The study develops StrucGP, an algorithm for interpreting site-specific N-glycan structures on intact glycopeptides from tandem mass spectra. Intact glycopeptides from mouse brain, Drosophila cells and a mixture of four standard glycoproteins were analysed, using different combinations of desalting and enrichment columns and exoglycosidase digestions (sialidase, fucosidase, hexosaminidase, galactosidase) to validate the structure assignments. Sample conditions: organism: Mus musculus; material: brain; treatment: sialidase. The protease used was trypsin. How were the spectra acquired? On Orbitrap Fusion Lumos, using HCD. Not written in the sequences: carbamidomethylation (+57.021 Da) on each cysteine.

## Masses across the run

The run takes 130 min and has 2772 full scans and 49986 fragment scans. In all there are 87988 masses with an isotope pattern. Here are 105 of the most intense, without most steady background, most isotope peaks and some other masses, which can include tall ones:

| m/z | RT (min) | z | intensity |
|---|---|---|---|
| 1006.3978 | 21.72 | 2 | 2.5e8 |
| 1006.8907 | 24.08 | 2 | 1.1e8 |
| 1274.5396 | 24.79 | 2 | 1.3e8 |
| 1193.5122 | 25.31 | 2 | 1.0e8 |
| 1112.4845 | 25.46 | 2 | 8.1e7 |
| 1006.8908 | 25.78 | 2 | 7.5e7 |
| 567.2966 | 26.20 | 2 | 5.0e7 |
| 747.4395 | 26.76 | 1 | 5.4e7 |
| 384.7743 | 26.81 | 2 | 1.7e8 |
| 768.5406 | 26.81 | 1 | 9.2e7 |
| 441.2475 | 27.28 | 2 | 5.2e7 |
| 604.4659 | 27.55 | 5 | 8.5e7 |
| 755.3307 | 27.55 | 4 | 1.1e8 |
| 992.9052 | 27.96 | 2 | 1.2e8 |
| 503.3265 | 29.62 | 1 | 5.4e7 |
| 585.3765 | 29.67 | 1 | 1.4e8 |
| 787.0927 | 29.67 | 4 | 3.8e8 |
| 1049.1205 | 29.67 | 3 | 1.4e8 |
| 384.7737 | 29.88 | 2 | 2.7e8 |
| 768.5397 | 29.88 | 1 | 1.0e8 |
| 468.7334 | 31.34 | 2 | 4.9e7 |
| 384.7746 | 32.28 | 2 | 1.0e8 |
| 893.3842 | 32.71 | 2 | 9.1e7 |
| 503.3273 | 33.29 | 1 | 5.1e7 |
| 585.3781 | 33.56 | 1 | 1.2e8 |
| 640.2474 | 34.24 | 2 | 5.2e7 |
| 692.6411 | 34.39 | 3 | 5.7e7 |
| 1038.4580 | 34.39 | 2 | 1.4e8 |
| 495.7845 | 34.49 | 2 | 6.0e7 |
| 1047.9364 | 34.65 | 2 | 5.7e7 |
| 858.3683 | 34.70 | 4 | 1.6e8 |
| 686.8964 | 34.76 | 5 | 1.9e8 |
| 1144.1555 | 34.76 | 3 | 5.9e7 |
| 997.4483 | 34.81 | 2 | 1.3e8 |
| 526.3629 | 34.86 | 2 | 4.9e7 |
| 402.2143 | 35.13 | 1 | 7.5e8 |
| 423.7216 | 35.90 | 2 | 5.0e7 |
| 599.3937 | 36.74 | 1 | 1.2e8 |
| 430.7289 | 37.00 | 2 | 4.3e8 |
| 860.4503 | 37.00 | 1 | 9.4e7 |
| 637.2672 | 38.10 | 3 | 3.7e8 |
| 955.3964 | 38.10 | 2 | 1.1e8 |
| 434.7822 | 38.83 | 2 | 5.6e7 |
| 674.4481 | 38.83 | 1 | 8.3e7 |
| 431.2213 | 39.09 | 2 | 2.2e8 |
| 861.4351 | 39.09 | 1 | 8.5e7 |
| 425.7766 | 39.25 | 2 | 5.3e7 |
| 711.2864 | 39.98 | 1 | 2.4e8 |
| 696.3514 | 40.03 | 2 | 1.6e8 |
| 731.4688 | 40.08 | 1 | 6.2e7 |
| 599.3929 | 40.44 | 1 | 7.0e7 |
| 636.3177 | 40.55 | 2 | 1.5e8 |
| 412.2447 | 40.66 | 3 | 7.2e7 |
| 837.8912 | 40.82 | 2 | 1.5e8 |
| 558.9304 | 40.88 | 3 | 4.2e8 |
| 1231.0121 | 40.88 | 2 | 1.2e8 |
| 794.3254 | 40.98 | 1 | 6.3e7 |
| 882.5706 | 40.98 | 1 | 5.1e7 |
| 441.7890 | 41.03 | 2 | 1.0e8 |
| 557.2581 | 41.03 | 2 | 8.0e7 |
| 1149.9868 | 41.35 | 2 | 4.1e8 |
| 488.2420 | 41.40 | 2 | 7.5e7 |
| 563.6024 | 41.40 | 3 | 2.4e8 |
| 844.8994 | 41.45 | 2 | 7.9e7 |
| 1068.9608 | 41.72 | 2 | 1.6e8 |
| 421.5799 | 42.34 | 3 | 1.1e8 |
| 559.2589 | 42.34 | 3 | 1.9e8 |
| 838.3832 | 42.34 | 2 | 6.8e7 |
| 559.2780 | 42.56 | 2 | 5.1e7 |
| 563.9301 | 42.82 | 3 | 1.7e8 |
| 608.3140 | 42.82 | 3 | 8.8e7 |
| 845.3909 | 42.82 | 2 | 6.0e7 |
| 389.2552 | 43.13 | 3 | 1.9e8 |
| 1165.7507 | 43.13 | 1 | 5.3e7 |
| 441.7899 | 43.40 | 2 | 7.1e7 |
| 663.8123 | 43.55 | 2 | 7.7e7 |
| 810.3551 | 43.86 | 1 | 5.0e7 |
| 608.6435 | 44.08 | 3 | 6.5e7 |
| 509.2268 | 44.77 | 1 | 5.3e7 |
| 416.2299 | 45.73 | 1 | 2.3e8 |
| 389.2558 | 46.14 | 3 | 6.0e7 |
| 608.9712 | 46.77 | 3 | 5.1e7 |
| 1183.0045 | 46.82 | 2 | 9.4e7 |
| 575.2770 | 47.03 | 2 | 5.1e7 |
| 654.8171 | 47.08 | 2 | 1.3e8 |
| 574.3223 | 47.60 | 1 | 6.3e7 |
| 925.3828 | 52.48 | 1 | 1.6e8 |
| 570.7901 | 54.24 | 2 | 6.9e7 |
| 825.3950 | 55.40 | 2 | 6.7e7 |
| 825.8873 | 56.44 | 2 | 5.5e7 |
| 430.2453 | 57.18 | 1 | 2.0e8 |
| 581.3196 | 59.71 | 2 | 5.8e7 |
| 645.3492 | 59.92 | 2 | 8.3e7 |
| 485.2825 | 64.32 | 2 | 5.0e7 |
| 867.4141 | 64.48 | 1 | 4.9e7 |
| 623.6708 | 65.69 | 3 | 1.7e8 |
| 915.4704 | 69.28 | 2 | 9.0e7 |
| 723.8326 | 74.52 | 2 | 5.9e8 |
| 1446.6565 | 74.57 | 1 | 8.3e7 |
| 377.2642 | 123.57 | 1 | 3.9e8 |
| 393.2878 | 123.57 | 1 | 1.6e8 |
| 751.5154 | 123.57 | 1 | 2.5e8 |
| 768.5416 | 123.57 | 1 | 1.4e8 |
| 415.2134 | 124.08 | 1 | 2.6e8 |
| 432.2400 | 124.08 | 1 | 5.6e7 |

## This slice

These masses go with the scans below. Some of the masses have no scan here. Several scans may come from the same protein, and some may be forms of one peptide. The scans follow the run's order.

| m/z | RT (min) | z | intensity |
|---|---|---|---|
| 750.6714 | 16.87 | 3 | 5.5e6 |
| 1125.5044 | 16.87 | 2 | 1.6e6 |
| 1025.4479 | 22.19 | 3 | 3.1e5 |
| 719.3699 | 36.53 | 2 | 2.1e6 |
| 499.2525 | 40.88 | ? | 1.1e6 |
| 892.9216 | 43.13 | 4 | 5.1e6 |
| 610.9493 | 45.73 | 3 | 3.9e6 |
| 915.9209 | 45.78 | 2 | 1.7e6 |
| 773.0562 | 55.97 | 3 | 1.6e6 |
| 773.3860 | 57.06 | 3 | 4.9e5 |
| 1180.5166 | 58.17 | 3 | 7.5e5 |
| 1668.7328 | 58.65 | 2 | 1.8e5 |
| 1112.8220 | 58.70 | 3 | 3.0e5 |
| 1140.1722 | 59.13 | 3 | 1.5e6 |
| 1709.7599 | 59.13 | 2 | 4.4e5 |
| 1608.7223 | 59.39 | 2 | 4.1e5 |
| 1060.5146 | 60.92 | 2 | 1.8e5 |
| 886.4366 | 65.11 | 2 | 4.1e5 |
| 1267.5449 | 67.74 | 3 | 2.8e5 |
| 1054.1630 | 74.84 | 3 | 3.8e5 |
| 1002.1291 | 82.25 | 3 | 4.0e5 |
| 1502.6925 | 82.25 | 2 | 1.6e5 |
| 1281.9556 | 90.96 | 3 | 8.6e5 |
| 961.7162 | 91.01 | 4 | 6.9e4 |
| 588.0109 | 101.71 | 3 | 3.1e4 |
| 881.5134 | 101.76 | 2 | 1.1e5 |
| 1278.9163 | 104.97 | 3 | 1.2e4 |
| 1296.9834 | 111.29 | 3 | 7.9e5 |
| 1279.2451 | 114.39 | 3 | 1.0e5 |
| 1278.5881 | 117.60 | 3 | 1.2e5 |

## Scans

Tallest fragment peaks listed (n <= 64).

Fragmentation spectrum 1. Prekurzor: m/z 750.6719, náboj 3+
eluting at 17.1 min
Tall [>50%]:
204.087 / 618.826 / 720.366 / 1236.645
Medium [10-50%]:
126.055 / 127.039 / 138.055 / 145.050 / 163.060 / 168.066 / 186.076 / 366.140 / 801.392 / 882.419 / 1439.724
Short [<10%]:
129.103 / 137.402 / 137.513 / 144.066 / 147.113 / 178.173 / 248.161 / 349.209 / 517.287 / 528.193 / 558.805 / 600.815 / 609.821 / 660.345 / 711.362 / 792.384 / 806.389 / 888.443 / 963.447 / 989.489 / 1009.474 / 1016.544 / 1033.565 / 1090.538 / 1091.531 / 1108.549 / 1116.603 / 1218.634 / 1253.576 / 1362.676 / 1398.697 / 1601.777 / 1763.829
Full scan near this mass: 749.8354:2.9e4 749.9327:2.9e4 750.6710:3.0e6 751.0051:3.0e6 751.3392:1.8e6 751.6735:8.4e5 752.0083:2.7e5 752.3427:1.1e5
Peptide call: IRN[Glycan:HexNAc2Hex5]VSDTTK
Estimated confidence: 90%
Not ruled out: none
Matched peaks: 1236.645 (Y1), 618.826 (Y1++), 204.087 (HexNAc oxonium), 720.366 (Y2++), 138.055 (HexNAc fragment oxonium), 801.392 (Y3++), 168.066 (HexNAc-2H2O oxonium), 186.076 (HexNAc-H2O oxonium), 882.419 (Y4++), 1439.724 (Y2), 366.140 (HexHexNAc oxonium), 1601.777 (Y3), 349.209 (y3), 1033.565 (Y0), 144.066 (HexNAc fragment oxonium), 963.447 (Y5++), 147.113 (y1), 528.193 (Hex2HexNAc oxonium), 248.161 (y2), 517.287 (Y0++), 129.103 (y1-H2O), 1763.829 (Y4)

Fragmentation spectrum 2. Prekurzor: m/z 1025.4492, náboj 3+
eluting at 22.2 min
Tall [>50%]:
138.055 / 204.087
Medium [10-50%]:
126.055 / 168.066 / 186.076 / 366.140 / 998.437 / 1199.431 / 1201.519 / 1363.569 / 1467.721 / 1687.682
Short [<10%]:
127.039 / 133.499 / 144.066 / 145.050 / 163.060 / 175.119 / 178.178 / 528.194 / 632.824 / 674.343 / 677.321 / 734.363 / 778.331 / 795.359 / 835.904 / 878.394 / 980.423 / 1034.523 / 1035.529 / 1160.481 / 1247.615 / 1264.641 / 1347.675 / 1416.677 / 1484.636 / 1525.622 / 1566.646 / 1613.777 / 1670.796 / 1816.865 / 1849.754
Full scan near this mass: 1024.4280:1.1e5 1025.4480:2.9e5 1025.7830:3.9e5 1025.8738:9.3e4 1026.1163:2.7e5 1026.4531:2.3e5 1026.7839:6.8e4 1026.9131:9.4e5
Peptide call: unknown

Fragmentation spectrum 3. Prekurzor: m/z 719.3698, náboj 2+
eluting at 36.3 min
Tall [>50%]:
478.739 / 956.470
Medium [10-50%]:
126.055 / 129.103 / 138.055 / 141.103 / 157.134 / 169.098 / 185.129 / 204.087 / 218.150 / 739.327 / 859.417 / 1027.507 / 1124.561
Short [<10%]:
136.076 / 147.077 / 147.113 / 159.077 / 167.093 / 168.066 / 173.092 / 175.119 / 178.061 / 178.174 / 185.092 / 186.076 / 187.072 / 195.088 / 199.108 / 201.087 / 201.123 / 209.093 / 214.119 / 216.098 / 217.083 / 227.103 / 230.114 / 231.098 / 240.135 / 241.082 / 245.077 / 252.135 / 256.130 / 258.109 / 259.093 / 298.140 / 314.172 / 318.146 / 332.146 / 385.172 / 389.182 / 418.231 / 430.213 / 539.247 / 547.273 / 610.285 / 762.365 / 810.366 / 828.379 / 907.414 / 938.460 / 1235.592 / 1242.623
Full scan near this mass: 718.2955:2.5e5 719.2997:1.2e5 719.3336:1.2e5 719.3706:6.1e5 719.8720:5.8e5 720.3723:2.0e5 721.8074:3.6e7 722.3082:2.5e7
Peptide call: AIEPAPPSQEAEAK
Estimated confidence: 99%
Not ruled out: none
Matched peaks: 478.739 (y9++), 956.470 (y9), 157.134 (a2), 859.417 (y8), 185.129 (b2), 1124.561 (y11), 129.103 (y1-H2O), 169.098 (int PA), 218.150 (y2), 141.103 (int PA-CO), 1027.507 (y10), 185.092 (int PS), 762.365 (y7), 430.213 (y8++), 147.113 (y1), 314.172 (b3), 201.087 (int EA), 539.247 (int PPSQE), 173.092 (int EA-CO), 610.285 (int PPSQEA), 938.460 (y9-H2O), 216.098 (int SQ), 227.103 (int EP), 298.140 (int EPA), 418.231 (y4), 230.114 (int QE-CO), 209.093 (int EP-H2O), 258.109 (int QE), 201.123 (y2-NH3), 199.108 (int EP-CO), 1235.592 (y12-H2O), 547.273 (y5)

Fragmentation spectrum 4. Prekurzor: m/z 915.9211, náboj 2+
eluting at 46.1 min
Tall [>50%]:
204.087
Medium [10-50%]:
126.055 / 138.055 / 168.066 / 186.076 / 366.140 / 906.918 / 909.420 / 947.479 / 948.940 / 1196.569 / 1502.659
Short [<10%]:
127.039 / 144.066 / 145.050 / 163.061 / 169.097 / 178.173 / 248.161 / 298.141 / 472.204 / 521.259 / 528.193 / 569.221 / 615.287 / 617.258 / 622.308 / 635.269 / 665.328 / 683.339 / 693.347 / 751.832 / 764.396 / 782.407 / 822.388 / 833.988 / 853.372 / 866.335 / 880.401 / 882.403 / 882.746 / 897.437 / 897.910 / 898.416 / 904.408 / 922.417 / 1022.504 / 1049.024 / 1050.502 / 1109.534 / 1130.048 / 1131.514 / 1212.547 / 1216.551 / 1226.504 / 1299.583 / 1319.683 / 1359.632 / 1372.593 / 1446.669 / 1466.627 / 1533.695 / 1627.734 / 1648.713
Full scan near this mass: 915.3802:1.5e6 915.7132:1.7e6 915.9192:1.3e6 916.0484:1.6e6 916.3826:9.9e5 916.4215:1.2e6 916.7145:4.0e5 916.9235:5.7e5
Peptide call: APESSYSSISEATGSETK
Estimated confidence: 99%
Not ruled out: none
Matched peaks: 906.918 (precursor-H2O++), 909.420 (y9), 1196.569 (y12), 1109.534 (y11), 880.401 (y17++), 1359.632 (y13), 904.408 (b9-H2O), 1022.504 (y10), 922.417 (b9), 1533.695 (y15), 635.269 (b6), 298.141 (b3), 1446.669 (y14), 693.347 (y7), 521.259 (y5), 822.388 (y8), 622.308 (y6), 617.258 (b6-H2O), 169.097 (b2), 472.204 (b5), 248.161 (y2)

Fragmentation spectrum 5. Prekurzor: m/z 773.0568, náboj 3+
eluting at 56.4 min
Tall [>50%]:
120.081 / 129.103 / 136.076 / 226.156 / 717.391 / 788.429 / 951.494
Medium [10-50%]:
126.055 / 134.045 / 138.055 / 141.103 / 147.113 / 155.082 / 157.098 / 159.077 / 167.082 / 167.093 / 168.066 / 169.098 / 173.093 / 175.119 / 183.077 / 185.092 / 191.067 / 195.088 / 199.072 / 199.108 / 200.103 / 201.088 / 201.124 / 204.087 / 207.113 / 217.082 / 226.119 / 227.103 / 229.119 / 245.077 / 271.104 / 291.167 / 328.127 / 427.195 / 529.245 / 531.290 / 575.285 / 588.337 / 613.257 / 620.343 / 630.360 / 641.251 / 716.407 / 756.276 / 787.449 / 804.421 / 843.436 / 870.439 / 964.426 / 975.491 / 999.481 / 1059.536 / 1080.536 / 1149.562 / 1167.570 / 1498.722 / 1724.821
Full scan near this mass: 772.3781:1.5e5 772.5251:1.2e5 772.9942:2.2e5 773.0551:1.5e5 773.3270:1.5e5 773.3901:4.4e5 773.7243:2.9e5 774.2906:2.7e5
Peptide call: AQPAPKPEPSFSEYASVQVQ[Deamidated]R
Estimated confidence: 60%
Not ruled out: AQPAPKPEPSFSEYASVQ[Deamidated]VQR [35%]
Positional isomers that this scan does not fully resolve.
Matched peaks for the first candidate: 136.076 (imm(Y)), 788.429 (y7), 717.391 (y6), 951.494 (y8), 226.156 (int PK), 120.081 (imm(F)), 1167.570 (y10), 531.290 (y4), 175.119 (y1), 169.098 (int PA), 200.103 (b2), 1724.821 (y15), 217.082 (int SE), 141.103 (int PA-CO), 183.077 (b2-NH3), 227.103 (int PE), 630.360 (y5), 1080.536 (y9), 1498.722 (y13), 185.092 (int PS), 201.124 (int VQ[Deamidated]-CO), 620.343 (int PAPKPE), 199.108 (int PE-CO), 226.119 (int QP), 975.491 (y17++), 1059.536 (y19++), 1149.562 (y10-H2O), 157.098 (int PS-CO), 229.119 (int VQ[Deamidated]), 167.082 (int PS-H2O), 575.285 (y10-H2O++), 199.072 (int SE-H2O), 159.077 (int AS)

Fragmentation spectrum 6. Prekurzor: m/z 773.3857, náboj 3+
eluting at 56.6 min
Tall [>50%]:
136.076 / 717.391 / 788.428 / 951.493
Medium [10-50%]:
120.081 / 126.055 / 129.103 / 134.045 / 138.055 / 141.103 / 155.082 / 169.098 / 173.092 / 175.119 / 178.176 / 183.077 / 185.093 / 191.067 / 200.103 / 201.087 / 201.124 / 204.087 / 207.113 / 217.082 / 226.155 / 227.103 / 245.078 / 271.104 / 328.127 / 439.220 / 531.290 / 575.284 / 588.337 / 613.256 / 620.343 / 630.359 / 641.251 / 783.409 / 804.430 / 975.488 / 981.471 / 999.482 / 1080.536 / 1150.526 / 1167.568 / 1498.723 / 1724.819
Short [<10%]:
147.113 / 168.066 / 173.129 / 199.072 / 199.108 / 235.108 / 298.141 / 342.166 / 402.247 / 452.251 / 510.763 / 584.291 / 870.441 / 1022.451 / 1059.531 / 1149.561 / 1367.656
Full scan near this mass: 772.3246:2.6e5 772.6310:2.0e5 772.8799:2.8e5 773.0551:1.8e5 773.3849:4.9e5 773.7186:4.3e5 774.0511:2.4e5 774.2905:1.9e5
Peptide call: AQ[Deamidated]PAPKPEPSFSEYASVQ[Deamidated]VQR
Estimated confidence: 90%
Not ruled out: AQ[Deamidated]PAPKPEPSFSEYASVQVQ[Deamidated]R [5%]
Positional isomers that this scan does not fully resolve.
Matched peaks for the first candidate: 717.391 (y6), 788.428 (y7), 951.493 (y8), 136.076 (imm(Y)), 226.155 (int PK), 1167.568 (y10), 120.081 (imm(F)), 531.290 (y4), 173.092 (a2), 175.119 (y1), 169.098 (int PA), 630.359 (y5), 201.087 (b2), 141.103 (int PA-CO), 1080.536 (y9), 1724.819 (y15), 227.103 (int Q[Deamidated]P), 217.082 (int SE), 1498.723 (y13), 620.343 (int PAPKPE), 999.482 (b19-H2O++), 183.077 (b2-H2O), 185.093 (int PS), 975.488 (y17++), 207.113 (int SF-CO), 575.284 (y10-H2O++), 1149.561 (y10-H2O), 235.108 (int SF), 1367.656 (b13), 199.108 (int Q[Deamidated]P-CO), 402.247 (y3), 452.251 (int PKPE), 199.072 (int SE-H2O), 584.291 (y10++), 1059.531 (y19++), 298.141 (b3)

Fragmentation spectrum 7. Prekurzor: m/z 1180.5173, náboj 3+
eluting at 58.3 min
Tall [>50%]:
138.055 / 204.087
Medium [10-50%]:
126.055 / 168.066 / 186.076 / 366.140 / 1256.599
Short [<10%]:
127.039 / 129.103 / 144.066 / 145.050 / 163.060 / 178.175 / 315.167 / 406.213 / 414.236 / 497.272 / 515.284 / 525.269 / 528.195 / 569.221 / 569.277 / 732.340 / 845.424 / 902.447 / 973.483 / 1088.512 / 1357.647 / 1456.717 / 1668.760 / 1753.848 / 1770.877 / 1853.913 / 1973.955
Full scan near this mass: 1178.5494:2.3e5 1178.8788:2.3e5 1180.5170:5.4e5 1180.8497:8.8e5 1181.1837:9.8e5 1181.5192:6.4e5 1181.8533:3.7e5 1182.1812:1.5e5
Peptide call: ISNVTPADAGIYYCVK plus an N-glycan near 1769 Da; its composition is open
Estimated confidence: 90%
Not ruled out: none
Matched peaks: 204.087 (HexNAc oxonium), 138.055 (HexNAc fragment oxonium), 186.076 (HexNAc-H2O oxonium), 168.066 (HexNAc-2H2O oxonium), 1256.599 (y11), 366.140 (HexHexNAc oxonium), 1973.955 (Y1), 144.066 (HexNAc fragment oxonium), 1357.647 (y12), 973.483 (y8), 1770.877 (Y0), 732.340 (y5), 902.447 (y7), 414.236 (b4), 569.277 (y4), 1088.512 (y9), 406.213 (y3), 515.284 (b5), 497.272 (b5-H2O), 1456.717 (y13), 525.269 (int PADAGI), 528.195 (Hex2HexNAc oxonium), 315.167 (b3), 129.103 (y1-H2O), 845.424 (y6)

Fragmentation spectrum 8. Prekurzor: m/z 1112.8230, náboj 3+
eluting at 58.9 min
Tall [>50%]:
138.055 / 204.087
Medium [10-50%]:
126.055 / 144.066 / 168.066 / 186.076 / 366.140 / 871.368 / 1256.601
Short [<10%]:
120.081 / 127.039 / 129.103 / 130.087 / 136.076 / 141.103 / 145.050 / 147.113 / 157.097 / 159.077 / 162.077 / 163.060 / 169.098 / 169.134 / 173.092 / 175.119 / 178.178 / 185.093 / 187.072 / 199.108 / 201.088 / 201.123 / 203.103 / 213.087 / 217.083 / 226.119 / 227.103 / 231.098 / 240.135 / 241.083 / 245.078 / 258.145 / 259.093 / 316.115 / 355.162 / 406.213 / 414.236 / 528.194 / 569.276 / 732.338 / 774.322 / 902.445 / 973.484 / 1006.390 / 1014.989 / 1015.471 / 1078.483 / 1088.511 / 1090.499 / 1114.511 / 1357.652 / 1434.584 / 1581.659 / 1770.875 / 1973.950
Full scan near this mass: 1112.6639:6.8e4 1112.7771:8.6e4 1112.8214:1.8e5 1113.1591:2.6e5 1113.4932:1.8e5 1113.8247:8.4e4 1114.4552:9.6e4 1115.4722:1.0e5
Peptide call: ISNVTPADAGIYYCVK, glycosylated (about 1566 Da of glycan, composition uncertain)
Estimated confidence: 90%
Not ruled out: none
Matched peaks: 138.055 (HexNAc fragment oxonium), 204.087 (HexNAc oxonium), 168.066 (HexNAc-2H2O oxonium), 186.076 (HexNAc-H2O oxonium), 366.140 (HexHexNAc oxonium), 1256.601 (y11), 144.066 (HexNAc fragment oxonium), 129.103 (y1-H2O), 1357.652 (y12), 136.076 (imm(Y)), 973.484 (y8), 1973.950 (Y1), 732.338 (y5), 1770.875 (Y0), 147.113 (y1), 201.123 (b2), 130.087 (y1-NH3), 569.276 (y4), 414.236 (b4), 169.098 (int PA), 199.108 (int TP), 159.077 (int AD-CO), 528.194 (Hex2HexNAc oxonium), 1088.511 (y9), 902.445 (y7), 187.072 (int AD), 355.162 (int PADA), 406.213 (y3), 141.103 (int PA-CO)

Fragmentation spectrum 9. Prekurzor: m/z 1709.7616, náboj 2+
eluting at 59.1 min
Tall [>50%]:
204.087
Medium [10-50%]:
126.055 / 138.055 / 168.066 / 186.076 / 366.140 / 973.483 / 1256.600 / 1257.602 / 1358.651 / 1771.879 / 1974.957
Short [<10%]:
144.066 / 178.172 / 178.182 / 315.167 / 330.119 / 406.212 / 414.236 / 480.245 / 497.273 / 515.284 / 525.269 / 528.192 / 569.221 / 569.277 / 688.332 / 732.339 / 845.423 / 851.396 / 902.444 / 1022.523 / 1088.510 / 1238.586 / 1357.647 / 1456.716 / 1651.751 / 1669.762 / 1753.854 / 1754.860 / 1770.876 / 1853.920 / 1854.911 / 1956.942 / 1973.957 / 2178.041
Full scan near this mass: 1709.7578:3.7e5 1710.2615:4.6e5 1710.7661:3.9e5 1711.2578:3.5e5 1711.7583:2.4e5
Peptide call: ISNVTPADAGIYYCVK with an N-glycan of about 1648 Da, composition not settled
Estimated confidence: 90%
Not ruled out: none
Matched peaks: 204.087 (HexNAc oxonium), 138.055 (HexNAc fragment oxonium), 1257.602 (y11 isotope), 1256.600 (y11), 186.076 (HexNAc-H2O oxonium), 168.066 (HexNAc-2H2O oxonium), 1974.957 (Y1 isotope), 973.483 (y8), 366.140 (HexHexNAc oxonium), 1771.879 (Y0 isotope), 1358.651 (y12 isotope), 1357.647 (y12), 1973.957 (Y1), 1770.876 (Y0), 732.339 (y5), 144.066 (HexNAc fragment oxonium), 902.444 (y7), 569.277 (y4), 1088.510 (y9), 414.236 (b4), 406.212 (y3), 497.273 (b5-H2O), 525.269 (int PADAGI), 1456.716 (y13), 515.284 (b5), 845.423 (y6), 528.192 (Hex2HexNAc oxonium), 315.167 (b3), 1238.586 (y11-H2O), 1022.523 (b11-NH3)

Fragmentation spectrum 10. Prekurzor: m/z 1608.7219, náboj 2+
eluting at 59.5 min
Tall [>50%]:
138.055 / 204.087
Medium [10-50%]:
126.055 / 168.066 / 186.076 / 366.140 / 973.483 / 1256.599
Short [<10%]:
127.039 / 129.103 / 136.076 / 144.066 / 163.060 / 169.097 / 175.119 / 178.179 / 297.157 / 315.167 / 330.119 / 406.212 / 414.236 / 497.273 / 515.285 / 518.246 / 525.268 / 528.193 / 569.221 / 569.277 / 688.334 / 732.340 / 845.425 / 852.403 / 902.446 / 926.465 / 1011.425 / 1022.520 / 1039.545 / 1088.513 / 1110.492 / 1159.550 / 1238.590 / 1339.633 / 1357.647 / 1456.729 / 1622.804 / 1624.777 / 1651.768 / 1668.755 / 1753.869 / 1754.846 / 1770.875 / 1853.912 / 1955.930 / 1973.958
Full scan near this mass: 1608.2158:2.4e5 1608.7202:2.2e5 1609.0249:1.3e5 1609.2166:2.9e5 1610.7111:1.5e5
Peptide call: ISNVTPADAGIYYCVK plus an N-glycan near 1445 Da; its composition is open, taking the precursor as the M+1 isotope peak
Estimated confidence: 90%
Not ruled out: none
Matched peaks: 204.087 (HexNAc oxonium), 138.055 (HexNAc fragment oxonium), 1256.599 (y11), 186.076 (HexNAc-H2O oxonium), 168.066 (HexNAc-2H2O oxonium), 366.140 (HexHexNAc oxonium), 973.483 (y8), 1357.647 (y12), 1973.958 (Y1), 1770.875 (Y0), 732.340 (y5), 144.066 (HexNAc fragment oxonium), 902.446 (y7), 569.277 (y4), 406.212 (y3), 1088.513 (y9), 414.236 (b4), 1456.729 (y13), 129.103 (y1-H2O), 497.273 (b5-H2O), 136.076 (imm(Y)), 515.285 (b5), 1238.590 (y11-H2O), 315.167 (b3), 525.268 (int PADAGI), 528.193 (Hex2HexNAc oxonium), 845.425 (y6), 169.097 (int PA), 297.157 (b3-H2O), 926.465 (b10), 1159.550 (y10), 1022.520 (b11-NH3), 1624.777 (b15), 1039.545 (b11), 1339.633 (y12-H2O)

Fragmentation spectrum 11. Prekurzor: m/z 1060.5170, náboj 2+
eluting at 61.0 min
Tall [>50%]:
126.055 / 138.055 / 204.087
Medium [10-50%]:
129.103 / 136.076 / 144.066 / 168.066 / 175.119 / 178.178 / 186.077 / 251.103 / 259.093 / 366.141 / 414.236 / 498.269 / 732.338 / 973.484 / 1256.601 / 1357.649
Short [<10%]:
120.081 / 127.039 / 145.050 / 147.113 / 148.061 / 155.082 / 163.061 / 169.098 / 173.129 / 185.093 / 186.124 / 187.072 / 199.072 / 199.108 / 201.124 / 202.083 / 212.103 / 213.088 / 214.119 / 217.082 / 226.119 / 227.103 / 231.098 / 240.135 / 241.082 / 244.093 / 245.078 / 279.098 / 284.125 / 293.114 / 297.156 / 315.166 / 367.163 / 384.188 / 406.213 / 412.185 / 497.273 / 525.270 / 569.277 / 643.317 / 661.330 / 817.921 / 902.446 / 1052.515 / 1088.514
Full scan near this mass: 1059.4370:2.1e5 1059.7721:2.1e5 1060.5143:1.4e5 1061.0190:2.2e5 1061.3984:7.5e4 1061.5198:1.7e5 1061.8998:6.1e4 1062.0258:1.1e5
Peptide call: IRIS[Phospho]NVTPADAGIYYCVK
Estimated confidence: 90%
Not ruled out: IRISNVT[Phospho]PADAGIYYCVK [10%]
Positional isomers that this scan does not fully resolve.
Matched peaks for the first candidate: 1256.601 (y11), 136.076 (imm(Y)), 129.103 (y1-H2O), 1357.649 (y12), 732.338 (y5), 973.484 (y8), 569.277 (y4), 406.213 (y3), 147.113 (y1), 902.446 (y7), 1088.514 (y9)

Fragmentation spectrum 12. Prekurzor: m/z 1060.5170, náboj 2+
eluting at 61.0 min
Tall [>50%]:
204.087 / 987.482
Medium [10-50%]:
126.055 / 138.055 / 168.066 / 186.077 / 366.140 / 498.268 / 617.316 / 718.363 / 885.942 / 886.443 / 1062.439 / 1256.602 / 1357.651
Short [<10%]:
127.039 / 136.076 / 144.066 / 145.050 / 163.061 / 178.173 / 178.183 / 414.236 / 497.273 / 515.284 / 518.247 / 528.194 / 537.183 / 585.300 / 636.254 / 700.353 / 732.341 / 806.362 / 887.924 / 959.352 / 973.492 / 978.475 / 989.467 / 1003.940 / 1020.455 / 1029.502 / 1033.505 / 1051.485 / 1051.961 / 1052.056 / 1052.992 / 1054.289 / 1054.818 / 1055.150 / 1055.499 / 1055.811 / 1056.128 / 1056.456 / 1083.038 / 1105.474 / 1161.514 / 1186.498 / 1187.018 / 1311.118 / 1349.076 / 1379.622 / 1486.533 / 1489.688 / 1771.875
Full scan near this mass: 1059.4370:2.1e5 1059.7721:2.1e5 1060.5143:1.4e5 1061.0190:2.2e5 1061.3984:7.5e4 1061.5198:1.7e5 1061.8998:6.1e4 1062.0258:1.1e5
The same precursor as scan 11 and at about the same time. Recurring here: that scan's y5, y8, y11 and y12.
Peptide call: IRIS[Phospho]NVTPADAGIYYCVK
Estimated confidence: 50%
Not ruled out: IRISNVT[Phospho]PADAGIYYCVK [5%]
Positional isomers that this scan does not fully resolve.
Matched peaks for the first candidate: 1256.602 (y11), 1357.651 (y12), 973.492 (y8), 732.341 (y5), 136.076 (imm(Y))

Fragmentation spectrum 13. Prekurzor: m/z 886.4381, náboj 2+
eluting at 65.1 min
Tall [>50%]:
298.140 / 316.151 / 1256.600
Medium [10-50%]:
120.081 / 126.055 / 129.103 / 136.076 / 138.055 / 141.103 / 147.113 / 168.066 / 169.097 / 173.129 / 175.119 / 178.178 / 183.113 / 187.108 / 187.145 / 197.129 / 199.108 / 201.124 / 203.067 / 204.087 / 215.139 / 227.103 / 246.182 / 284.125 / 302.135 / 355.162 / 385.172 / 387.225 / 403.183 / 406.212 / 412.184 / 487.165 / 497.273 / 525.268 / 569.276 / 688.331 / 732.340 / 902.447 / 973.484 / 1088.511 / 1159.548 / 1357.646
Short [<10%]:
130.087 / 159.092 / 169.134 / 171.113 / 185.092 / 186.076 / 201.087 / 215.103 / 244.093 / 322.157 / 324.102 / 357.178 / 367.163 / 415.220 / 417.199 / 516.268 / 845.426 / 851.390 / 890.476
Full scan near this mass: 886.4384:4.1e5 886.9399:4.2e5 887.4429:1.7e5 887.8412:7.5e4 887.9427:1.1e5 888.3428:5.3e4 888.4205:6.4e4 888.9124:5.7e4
Compared with scan 11, the neutral mass is about 348.16 Da lighter. Recurring here: scan 11's y3, y4, y5, y7, y8, y9, y11 and y12.
Peptide call: ISN[Deamidated]VTPADAGIYYCVK
Estimated confidence: 99%
Not ruled out: none
Matched peaks: 1256.600 (y11), 316.151 (b3), 298.140 (b3-H2O), 732.340 (y5), 385.172 (int TPAD), 136.076 (imm(Y)), 569.276 (y4), 201.124 (b2), 284.125 (int PAD), 406.212 (y3), 187.108 (int N[Deamidated]V-CO), 973.484 (y8), 387.225 (a4), 403.183 (int SN[Deamidated]VT), 525.268 (int PADAGI), 902.447 (y7), 1088.511 (y9), 129.103 (y1-H2O), 412.184 (int PADAG), 1357.646 (y12), 173.129 (a2), 302.135 (int SN[Deamidated]V), 1159.548 (y10), 169.097 (int PA), 147.113 (y1), 141.103 (int PA-CO), 355.162 (int PADA), 203.067 (int SN[Deamidated]), 199.108 (int TP), 183.113 (b2-H2O), 487.165 (int YYC), 246.182 (y2), 516.268 (b5), 215.103 (int N[Deamidated]V), 357.178 (int DAGI), 130.087 (y1-NH3), 171.113 (int GI), 244.093 (int DAG), 415.220 (b4), 845.426 (y6), 324.102 (int YC)

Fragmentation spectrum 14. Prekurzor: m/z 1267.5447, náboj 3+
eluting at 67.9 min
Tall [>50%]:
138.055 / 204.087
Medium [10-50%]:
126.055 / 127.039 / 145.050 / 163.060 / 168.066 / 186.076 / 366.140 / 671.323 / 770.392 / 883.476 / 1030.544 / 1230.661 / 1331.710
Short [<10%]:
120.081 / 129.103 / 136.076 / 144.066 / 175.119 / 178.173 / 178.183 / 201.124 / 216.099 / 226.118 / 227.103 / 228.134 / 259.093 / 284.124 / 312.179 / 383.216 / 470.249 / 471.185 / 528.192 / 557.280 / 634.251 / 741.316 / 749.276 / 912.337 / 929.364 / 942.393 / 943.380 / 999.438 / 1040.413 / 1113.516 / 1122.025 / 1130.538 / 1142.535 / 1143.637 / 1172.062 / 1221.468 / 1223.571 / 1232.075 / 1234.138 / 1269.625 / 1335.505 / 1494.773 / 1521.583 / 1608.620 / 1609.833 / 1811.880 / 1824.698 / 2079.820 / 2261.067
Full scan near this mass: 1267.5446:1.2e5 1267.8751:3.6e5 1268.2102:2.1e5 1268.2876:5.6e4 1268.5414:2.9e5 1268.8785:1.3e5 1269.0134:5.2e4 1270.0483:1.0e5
Peptide call: NTDGTYNYTSLFLVNSSAHR, glycosylated (about 1541 Da of glycan, composition uncertain)
Estimated confidence: 90%
Not ruled out: none
Matched peaks: 204.087 (HexNAc oxonium), 138.055 (HexNAc fragment oxonium), 168.066 (HexNAc-2H2O oxonium), 186.076 (HexNAc-H2O oxonium), 671.323 (y6), 366.140 (HexHexNAc oxonium), 1030.544 (y9), 770.392 (y7), 883.476 (y8), 1331.710 (y12), 1230.661 (y11), 144.066 (HexNAc fragment oxonium), 175.119 (y1), 1232.075 (Y1++), 1130.538 (Y0++), 1494.773 (y13), 1143.637 (y10), 557.280 (y5), 136.076 (imm(Y)), 312.179 (y2), 216.099 (b2), 470.249 (y4), 912.337 (b8-NH3), 201.124 (int SL), 471.185 (b5-H2O), 929.364 (b8), 634.251 (b6-H2O), 120.081 (imm(F)), 383.216 (y3), 528.192 (Hex2HexNAc oxonium), 749.276 (b7-NH3)

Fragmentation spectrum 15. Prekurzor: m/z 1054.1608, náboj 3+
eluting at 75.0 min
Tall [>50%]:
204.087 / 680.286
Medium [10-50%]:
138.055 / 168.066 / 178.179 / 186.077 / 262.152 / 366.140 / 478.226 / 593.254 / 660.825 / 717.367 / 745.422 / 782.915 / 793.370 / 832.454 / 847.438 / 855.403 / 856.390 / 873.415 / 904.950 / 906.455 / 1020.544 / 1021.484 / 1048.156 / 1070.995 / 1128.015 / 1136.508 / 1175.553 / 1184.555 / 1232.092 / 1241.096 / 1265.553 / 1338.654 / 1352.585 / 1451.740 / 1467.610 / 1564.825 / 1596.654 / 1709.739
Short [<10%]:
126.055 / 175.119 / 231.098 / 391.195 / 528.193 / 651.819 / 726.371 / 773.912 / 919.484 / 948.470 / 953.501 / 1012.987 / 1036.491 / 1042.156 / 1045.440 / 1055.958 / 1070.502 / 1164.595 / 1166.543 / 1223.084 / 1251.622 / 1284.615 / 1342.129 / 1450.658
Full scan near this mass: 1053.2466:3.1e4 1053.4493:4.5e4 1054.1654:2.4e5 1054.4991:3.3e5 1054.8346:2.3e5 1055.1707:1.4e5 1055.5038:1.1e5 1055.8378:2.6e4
Peptide call: RLSTSSLSSTGSSSLLEDSEDDLLSDSESR
Estimated confidence: 99%
Not ruled out: none
Matched peaks: 680.286 (y6), 793.370 (y7), 1596.654 (y14), 1467.610 (y13), 1136.508 (y10), 1184.555 (b23++), 1241.096 (b24++), 593.254 (y5), 717.367 (b15-H2O++), 1048.156 (precursor-H2O+++), 1352.585 (y12), 1709.739 (y15), 1265.553 (y11), 478.226 (y4), 1128.015 (b22++), 1451.740 (b15), 847.438 (b17++), 906.455 (y8), 1232.092 (b24-H2O++), 745.422 (b7), 1175.553 (b23-H2O++), 782.915 (b16++), 904.950 (b18++), 660.825 (b14-H2O++), 262.152 (y2), 1021.484 (y9), 832.454 (b8), 1564.825 (b16), 1020.544 (b10), 1338.654 (b14), 1070.995 (b21++ isotope), 948.470 (b19++), 773.912 (b16-H2O++), 726.371 (b15++), 1164.595 (b12), 919.484 (b9), 1342.129 (b26++), 1012.987 (b20++), 1251.622 (b13), 1070.502 (b21++), 1284.615 (b25++), 175.119 (y1), 391.195 (y3)

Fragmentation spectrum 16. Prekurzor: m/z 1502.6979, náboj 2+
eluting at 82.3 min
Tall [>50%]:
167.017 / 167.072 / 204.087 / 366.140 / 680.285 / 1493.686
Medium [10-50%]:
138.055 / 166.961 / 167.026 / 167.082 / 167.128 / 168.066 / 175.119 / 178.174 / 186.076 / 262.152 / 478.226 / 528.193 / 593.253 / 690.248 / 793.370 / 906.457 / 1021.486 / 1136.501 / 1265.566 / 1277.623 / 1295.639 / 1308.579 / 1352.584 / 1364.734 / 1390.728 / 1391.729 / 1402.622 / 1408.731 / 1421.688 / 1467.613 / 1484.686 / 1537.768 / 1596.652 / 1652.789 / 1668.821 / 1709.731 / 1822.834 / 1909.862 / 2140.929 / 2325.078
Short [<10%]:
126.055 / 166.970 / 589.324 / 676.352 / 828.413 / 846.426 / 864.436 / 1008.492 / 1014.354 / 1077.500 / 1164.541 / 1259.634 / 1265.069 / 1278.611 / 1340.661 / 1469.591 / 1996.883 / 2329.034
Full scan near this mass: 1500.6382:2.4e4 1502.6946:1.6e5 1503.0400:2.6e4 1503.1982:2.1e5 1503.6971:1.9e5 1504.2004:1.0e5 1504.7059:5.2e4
Against scan 15, the neutral mass is about 156.08 Da lighter. Recurring here: scan 15's y8, y9, y10, y11, y12, y13, y14 and y15. Moved by the same mass: that scan's b15 to 1295.639 (b14 here), b16 to 1408.731 (b15 here).
Peptide call: LSTSSLSSTGSSSLLEDSEDDLLSDSESR
Estimated confidence: 99%
Not ruled out: none
Matched peaks: 1493.686 (precursor-H2O++), 680.285 (y6), 1596.652 (y14), 1352.584 (y12), 1467.613 (y13), 1709.731 (y15), 793.370 (y7), 478.226 (y4), 1652.789 (b17), 906.457 (y8), 593.253 (y5), 262.152 (y2), 1136.501 (y10), 1408.731 (b15), 1021.486 (y9), 1265.566 (y11), 1295.639 (b14), 1402.622 (y27++), 1277.623 (b14-H2O), 1537.768 (b16), 175.119 (y1), 2140.929 (y20), 1909.862 (y17), 2325.078 (b23), 1308.579 (y25++), 1822.834 (y16), 1391.729 (b15-H2O isotope), 1390.728 (b15-H2O), 1996.883 (y18), 846.426 (b9-H2O), 1008.492 (b11), 1164.541 (b13-H2O), 2329.034 (y22), 1077.500 (b12-H2O), 676.352 (b7), 1265.069 (y24++), 864.436 (b9), 589.324 (b6)

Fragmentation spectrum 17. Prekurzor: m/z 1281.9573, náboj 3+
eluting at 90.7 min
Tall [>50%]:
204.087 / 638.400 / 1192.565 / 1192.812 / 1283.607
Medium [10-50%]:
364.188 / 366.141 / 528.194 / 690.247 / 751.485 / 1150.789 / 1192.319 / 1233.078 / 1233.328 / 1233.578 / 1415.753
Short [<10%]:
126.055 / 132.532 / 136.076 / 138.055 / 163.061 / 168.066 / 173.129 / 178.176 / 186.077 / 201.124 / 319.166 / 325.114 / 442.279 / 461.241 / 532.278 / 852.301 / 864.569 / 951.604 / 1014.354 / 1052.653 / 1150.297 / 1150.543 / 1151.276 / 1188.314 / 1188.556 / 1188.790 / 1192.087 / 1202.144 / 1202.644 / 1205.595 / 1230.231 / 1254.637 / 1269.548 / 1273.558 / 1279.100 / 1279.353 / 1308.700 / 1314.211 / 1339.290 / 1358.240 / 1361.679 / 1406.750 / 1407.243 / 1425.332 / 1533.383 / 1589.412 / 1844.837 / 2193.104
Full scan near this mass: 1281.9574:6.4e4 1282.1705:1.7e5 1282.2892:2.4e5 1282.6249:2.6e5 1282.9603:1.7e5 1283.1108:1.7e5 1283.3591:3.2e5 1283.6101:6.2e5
Peptide call: SVSVAAGDSTVLNCTLTSLLPVGPIR with an N-glycan of about 1216 Da, composition not settled
Estimated confidence: 90%
Not ruled out: none
Matched peaks: 638.400 (y6), 204.087 (HexNAc oxonium), 366.141 (HexHexNAc oxonium), 1415.753 (Y1++), 528.194 (Hex2HexNAc oxonium), 751.485 (y7), 442.279 (y4), 138.055 (HexNAc fragment oxonium), 168.066 (HexNAc-2H2O oxonium), 1314.211 (Y0++), 1052.653 (y10), 186.077 (HexNAc-H2O oxonium), 951.604 (y9), 864.569 (y8)

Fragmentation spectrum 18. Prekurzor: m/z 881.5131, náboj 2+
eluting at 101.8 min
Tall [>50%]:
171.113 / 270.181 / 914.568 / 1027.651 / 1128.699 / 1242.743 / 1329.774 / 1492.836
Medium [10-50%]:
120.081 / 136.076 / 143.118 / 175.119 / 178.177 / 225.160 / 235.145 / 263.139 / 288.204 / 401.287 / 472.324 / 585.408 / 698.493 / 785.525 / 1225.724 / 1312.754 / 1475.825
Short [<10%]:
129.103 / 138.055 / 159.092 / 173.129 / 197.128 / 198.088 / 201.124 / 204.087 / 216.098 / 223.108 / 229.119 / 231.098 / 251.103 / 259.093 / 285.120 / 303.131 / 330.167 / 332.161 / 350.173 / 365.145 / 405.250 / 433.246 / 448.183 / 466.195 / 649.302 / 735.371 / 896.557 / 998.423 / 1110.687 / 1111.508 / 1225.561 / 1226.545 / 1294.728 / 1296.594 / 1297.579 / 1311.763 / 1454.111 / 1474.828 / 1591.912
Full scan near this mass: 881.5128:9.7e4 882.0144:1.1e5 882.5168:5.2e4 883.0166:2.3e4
Peptide call: AVVYSNTIQ[Deamidated]SIIAIIR
Estimated confidence: 99%
Not ruled out: none
Matched peaks: 914.568 (y8), 1329.774 (y12), 171.113 (b2), 1492.836 (y13), 1027.651 (y9), 270.181 (b3), 1242.743 (y11), 1128.699 (y10), 785.525 (y7), 136.076 (imm(Y)), 143.118 (a2), 472.324 (y4), 175.119 (y1), 235.145 (int VY-CO), 1312.754 (y12-NH3), 288.204 (y2), 585.408 (y5), 1225.724 (y11-NH3), 401.287 (y3), 698.493 (y6), 263.139 (int VY), 1311.763 (y12-H2O), 1591.912 (y14), 251.103 (int YS), 303.131 (int SNT), 1474.828 (b14), 350.173 (int VYS), 466.195 (int YSNT), 332.161 (int VYS-H2O), 896.557 (y8-H2O), 735.371 (b7), 285.120 (int SNT-H2O), 433.246 (b4), 201.124 (int SI), 405.250 (a4), 330.167 (int IQ[Deamidated]S), 173.129 (int SI-CO), 1110.687 (y10-H2O), 216.098 (int NT), 198.088 (int NT-H2O), 223.108 (int YS-CO), 365.145 (int YSN)

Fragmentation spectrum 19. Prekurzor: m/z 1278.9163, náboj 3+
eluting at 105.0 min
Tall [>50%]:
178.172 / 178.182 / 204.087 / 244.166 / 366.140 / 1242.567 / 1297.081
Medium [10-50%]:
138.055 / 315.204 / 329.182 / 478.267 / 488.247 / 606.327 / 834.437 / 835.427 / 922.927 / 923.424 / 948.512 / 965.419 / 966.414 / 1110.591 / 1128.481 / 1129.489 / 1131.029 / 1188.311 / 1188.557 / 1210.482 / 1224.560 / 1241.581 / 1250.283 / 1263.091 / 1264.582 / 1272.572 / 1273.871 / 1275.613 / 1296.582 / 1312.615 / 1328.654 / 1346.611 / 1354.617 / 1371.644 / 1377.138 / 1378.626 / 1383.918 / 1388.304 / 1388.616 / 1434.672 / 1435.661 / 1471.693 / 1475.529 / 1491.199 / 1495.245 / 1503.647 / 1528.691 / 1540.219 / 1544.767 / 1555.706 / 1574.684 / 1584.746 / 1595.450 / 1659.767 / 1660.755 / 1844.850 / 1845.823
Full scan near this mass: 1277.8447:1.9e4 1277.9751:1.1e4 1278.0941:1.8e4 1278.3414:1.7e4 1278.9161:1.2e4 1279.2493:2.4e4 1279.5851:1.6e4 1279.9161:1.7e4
Peptide call: SIQYTDAGEYVCTASNTIGQDSQSM[Oxidation]YLEVQYAPK at M+1
Estimated confidence: 30%
Not ruled out: SIQYTDAGEYVCTASNTIGQDSQ[Deamidated]SM[Oxidation]YLEVQYAPK [20%]; SIQYTDAGEYVCTASNTIGQ[Deamidated]DSQSM[Oxidation]YLEVQYAPK [20%]; SIQYTDAGEYVCTASN[Deamidated]TIGQDSQSM[Oxidation]YLEVQYAPK [10%]
Matched peaks for the first candidate: 244.166 (y2), 315.204 (y3), 1110.591 (y9), 1129.489 (b10 isotope), 966.414 (b9 isotope), 478.267 (y4), 606.327 (y5), 965.419 (b9), 834.437 (y7), 1128.481 (b10), 329.182 (b3), 1272.572 (precursor-H2O+++)

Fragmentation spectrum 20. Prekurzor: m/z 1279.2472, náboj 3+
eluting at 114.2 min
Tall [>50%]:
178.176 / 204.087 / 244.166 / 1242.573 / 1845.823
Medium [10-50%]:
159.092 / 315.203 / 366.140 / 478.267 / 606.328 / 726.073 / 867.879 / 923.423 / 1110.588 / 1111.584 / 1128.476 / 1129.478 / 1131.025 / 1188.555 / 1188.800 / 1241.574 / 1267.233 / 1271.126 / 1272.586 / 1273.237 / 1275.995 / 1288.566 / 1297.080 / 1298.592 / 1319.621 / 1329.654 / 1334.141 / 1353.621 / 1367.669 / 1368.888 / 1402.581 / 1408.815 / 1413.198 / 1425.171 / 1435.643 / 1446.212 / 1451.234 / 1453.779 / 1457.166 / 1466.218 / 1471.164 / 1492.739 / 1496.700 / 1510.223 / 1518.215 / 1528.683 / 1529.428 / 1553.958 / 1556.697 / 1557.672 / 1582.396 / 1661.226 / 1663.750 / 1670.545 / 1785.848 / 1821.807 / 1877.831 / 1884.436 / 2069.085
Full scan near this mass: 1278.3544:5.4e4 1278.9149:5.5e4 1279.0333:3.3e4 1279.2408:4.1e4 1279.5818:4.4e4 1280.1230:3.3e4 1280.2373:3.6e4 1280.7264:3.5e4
Peptide call: SIQ[Deamidated]YTDAGEYVCTASNTIGQDSQSM[Oxidation]YLEVQYAPK at M+1
Estimated confidence: 55%
Not ruled out: none
Matched peaks: 244.166 (y2), 315.203 (y3), 1273.237 (precursor-NH3+++), 1111.584 (y9 isotope), 1129.478 (b10), 1110.588 (y9), 1353.621 (y24++), 606.328 (y5), 478.267 (y4)

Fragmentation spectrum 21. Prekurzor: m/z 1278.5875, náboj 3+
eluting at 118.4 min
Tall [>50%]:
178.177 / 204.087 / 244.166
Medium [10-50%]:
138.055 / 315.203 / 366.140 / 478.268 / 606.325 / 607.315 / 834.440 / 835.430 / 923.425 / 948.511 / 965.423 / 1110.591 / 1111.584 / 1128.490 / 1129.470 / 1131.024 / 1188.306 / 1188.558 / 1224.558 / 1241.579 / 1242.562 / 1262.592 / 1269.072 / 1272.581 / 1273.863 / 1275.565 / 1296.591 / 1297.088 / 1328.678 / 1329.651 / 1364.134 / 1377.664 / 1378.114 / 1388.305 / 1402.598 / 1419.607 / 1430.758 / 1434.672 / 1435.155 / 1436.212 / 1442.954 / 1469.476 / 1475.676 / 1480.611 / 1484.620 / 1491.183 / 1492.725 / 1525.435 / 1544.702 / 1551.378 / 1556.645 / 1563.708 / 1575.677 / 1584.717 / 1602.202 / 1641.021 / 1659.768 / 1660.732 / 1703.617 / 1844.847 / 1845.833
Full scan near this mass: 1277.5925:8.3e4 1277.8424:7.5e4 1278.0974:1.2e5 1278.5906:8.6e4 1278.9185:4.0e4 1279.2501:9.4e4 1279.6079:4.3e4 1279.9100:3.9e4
Peptide call: SIQYTDAGEYVCTASNTIGQDSQSM[Oxidation]YLEVQYAPK
Estimated confidence: 90%
Not ruled out: none
Matched peaks: 244.166 (y2), 315.203 (y3), 1435.155 (y25++), 1110.591 (y9), 965.423 (b9), 606.325 (y5), 1128.490 (b10), 1563.708 (y28++), 1491.183 (y26-NH3++), 478.268 (y4), 1272.581 (precursor-H2O+++), 834.440 (y7)

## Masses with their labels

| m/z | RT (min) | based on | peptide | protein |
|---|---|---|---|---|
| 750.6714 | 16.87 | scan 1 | IRN[Glycan:HexNAc2Hex5]VSDTTK | Sirpa |
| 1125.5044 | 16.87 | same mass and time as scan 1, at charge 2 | IRN[Glycan:HexNAc2Hex5]VSDTTK | Sirpa |
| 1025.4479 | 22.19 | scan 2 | not assigned | - |
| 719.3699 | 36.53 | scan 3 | AIEPAPPSQEAEAK | Marcksl1 |
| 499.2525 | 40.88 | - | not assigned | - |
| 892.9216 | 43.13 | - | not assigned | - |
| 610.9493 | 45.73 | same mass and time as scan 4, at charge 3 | APESSYSSISEATGSETK | Pafah1b1 |
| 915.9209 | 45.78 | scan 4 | APESSYSSISEATGSETK | Pafah1b1 |
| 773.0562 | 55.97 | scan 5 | AQPAPKPEPSFSEYASVQVQ[Deamidated]R (site uncertain) | Sirpa |
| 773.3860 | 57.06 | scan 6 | AQ[Deamidated]PAPKPEPSFSEYASVQ[Deamidated]VQR (site uncertain) | Sirpa |
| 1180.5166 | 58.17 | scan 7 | ISNVTPADAGIYYCVK plus an N-glycan near 1769 Da; its composition is open | Sirpa |
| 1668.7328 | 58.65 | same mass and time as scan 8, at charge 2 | ISNVTPADAGIYYCVK carrying about 1566 Da of N-glycan of unsettled composition | Sirpa |
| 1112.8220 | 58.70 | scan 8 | ISNVTPADAGIYYCVK with an N-glycan of about 1566 Da, composition not settled | Sirpa |
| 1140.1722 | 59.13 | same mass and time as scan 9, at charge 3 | ISNVTPADAGIYYCVK plus an N-glycan near 1648 Da; its composition is open | Sirpa |
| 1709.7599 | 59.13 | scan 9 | ISNVTPADAGIYYCVK with an N-glycan of about 1648 Da, composition not settled | Sirpa |
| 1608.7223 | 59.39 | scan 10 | ISNVTPADAGIYYCVK carrying about 1445 Da of N-glycan of unsettled composition, taking the precursor as the M+1 isotope peak | Sirpa |
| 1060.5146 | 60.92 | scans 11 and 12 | IRIS[Phospho]NVTPADAGIYYCVK (site uncertain) | Sirpa |
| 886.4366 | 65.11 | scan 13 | ISN[Deamidated]VTPADAGIYYCVK | Sirpa |
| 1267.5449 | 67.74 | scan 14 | NTDGTYNYTSLFLVNSSAHR carrying about 1541 Da of N-glycan of unsettled composition | Sirpa |
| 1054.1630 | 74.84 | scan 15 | RLSTSSLSSTGSSSLLEDSEDDLLSDSESR | Itpka |
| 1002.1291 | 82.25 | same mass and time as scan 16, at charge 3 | LSTSSLSSTGSSSLLEDSEDDLLSDSESR | Itpka |
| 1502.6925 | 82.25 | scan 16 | LSTSSLSSTGSSSLLEDSEDDLLSDSESR | Itpka |
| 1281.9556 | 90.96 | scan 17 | SVSVAAGDSTVLNCTLTSLLPVGPIR plus an N-glycan near 1216 Da; its composition is open | Sirpa |
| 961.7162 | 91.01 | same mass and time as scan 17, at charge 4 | SVSVAAGDSTVLNCTLTSLLPVGPIR, glycosylated (about 1216 Da of glycan, composition uncertain) | Sirpa |
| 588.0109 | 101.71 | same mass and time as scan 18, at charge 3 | AVVYSNTIQ[Deamidated]SIIAIIR | Gnai1 |
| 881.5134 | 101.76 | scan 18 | AVVYSNTIQ[Deamidated]SIIAIIR | Gnai1 |
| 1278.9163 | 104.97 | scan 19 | SIQYTDAGEYVCTASNTIGQDSQSM[Oxidation]YLEVQYAPK at M+1 (modification uncertain) | NCAM1 |
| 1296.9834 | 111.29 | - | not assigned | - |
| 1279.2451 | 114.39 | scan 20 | SIQ[Deamidated]YTDAGEYVCTASNTIGQDSQSM[Oxidation]YLEVQYAPK at M+1 (uncertain) | NCAM1, if the peptide is right |
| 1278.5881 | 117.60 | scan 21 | SIQYTDAGEYVCTASNTIGQDSQSM[Oxidation]YLEVQYAPK | NCAM1 |

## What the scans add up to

- Scans 1, 5, 6, 7, 8, 9, 10, 11, 13, 14 and 17: 6 peptides of Tyrosine-protein phosphatase non-receptor type substrate 1 (Sirpa, P97797). These scans cover residues 42-67, 90-98, 106-123, 306-325 and 492-512 of its 513 residues. Scan 12 may belong here too.
- Scans 15 and 16: 2 peptides of Inositol-trisphosphate 3-kinase A (Itpka, Q8R071). These scans cover residues 117-146 of its 459 residues.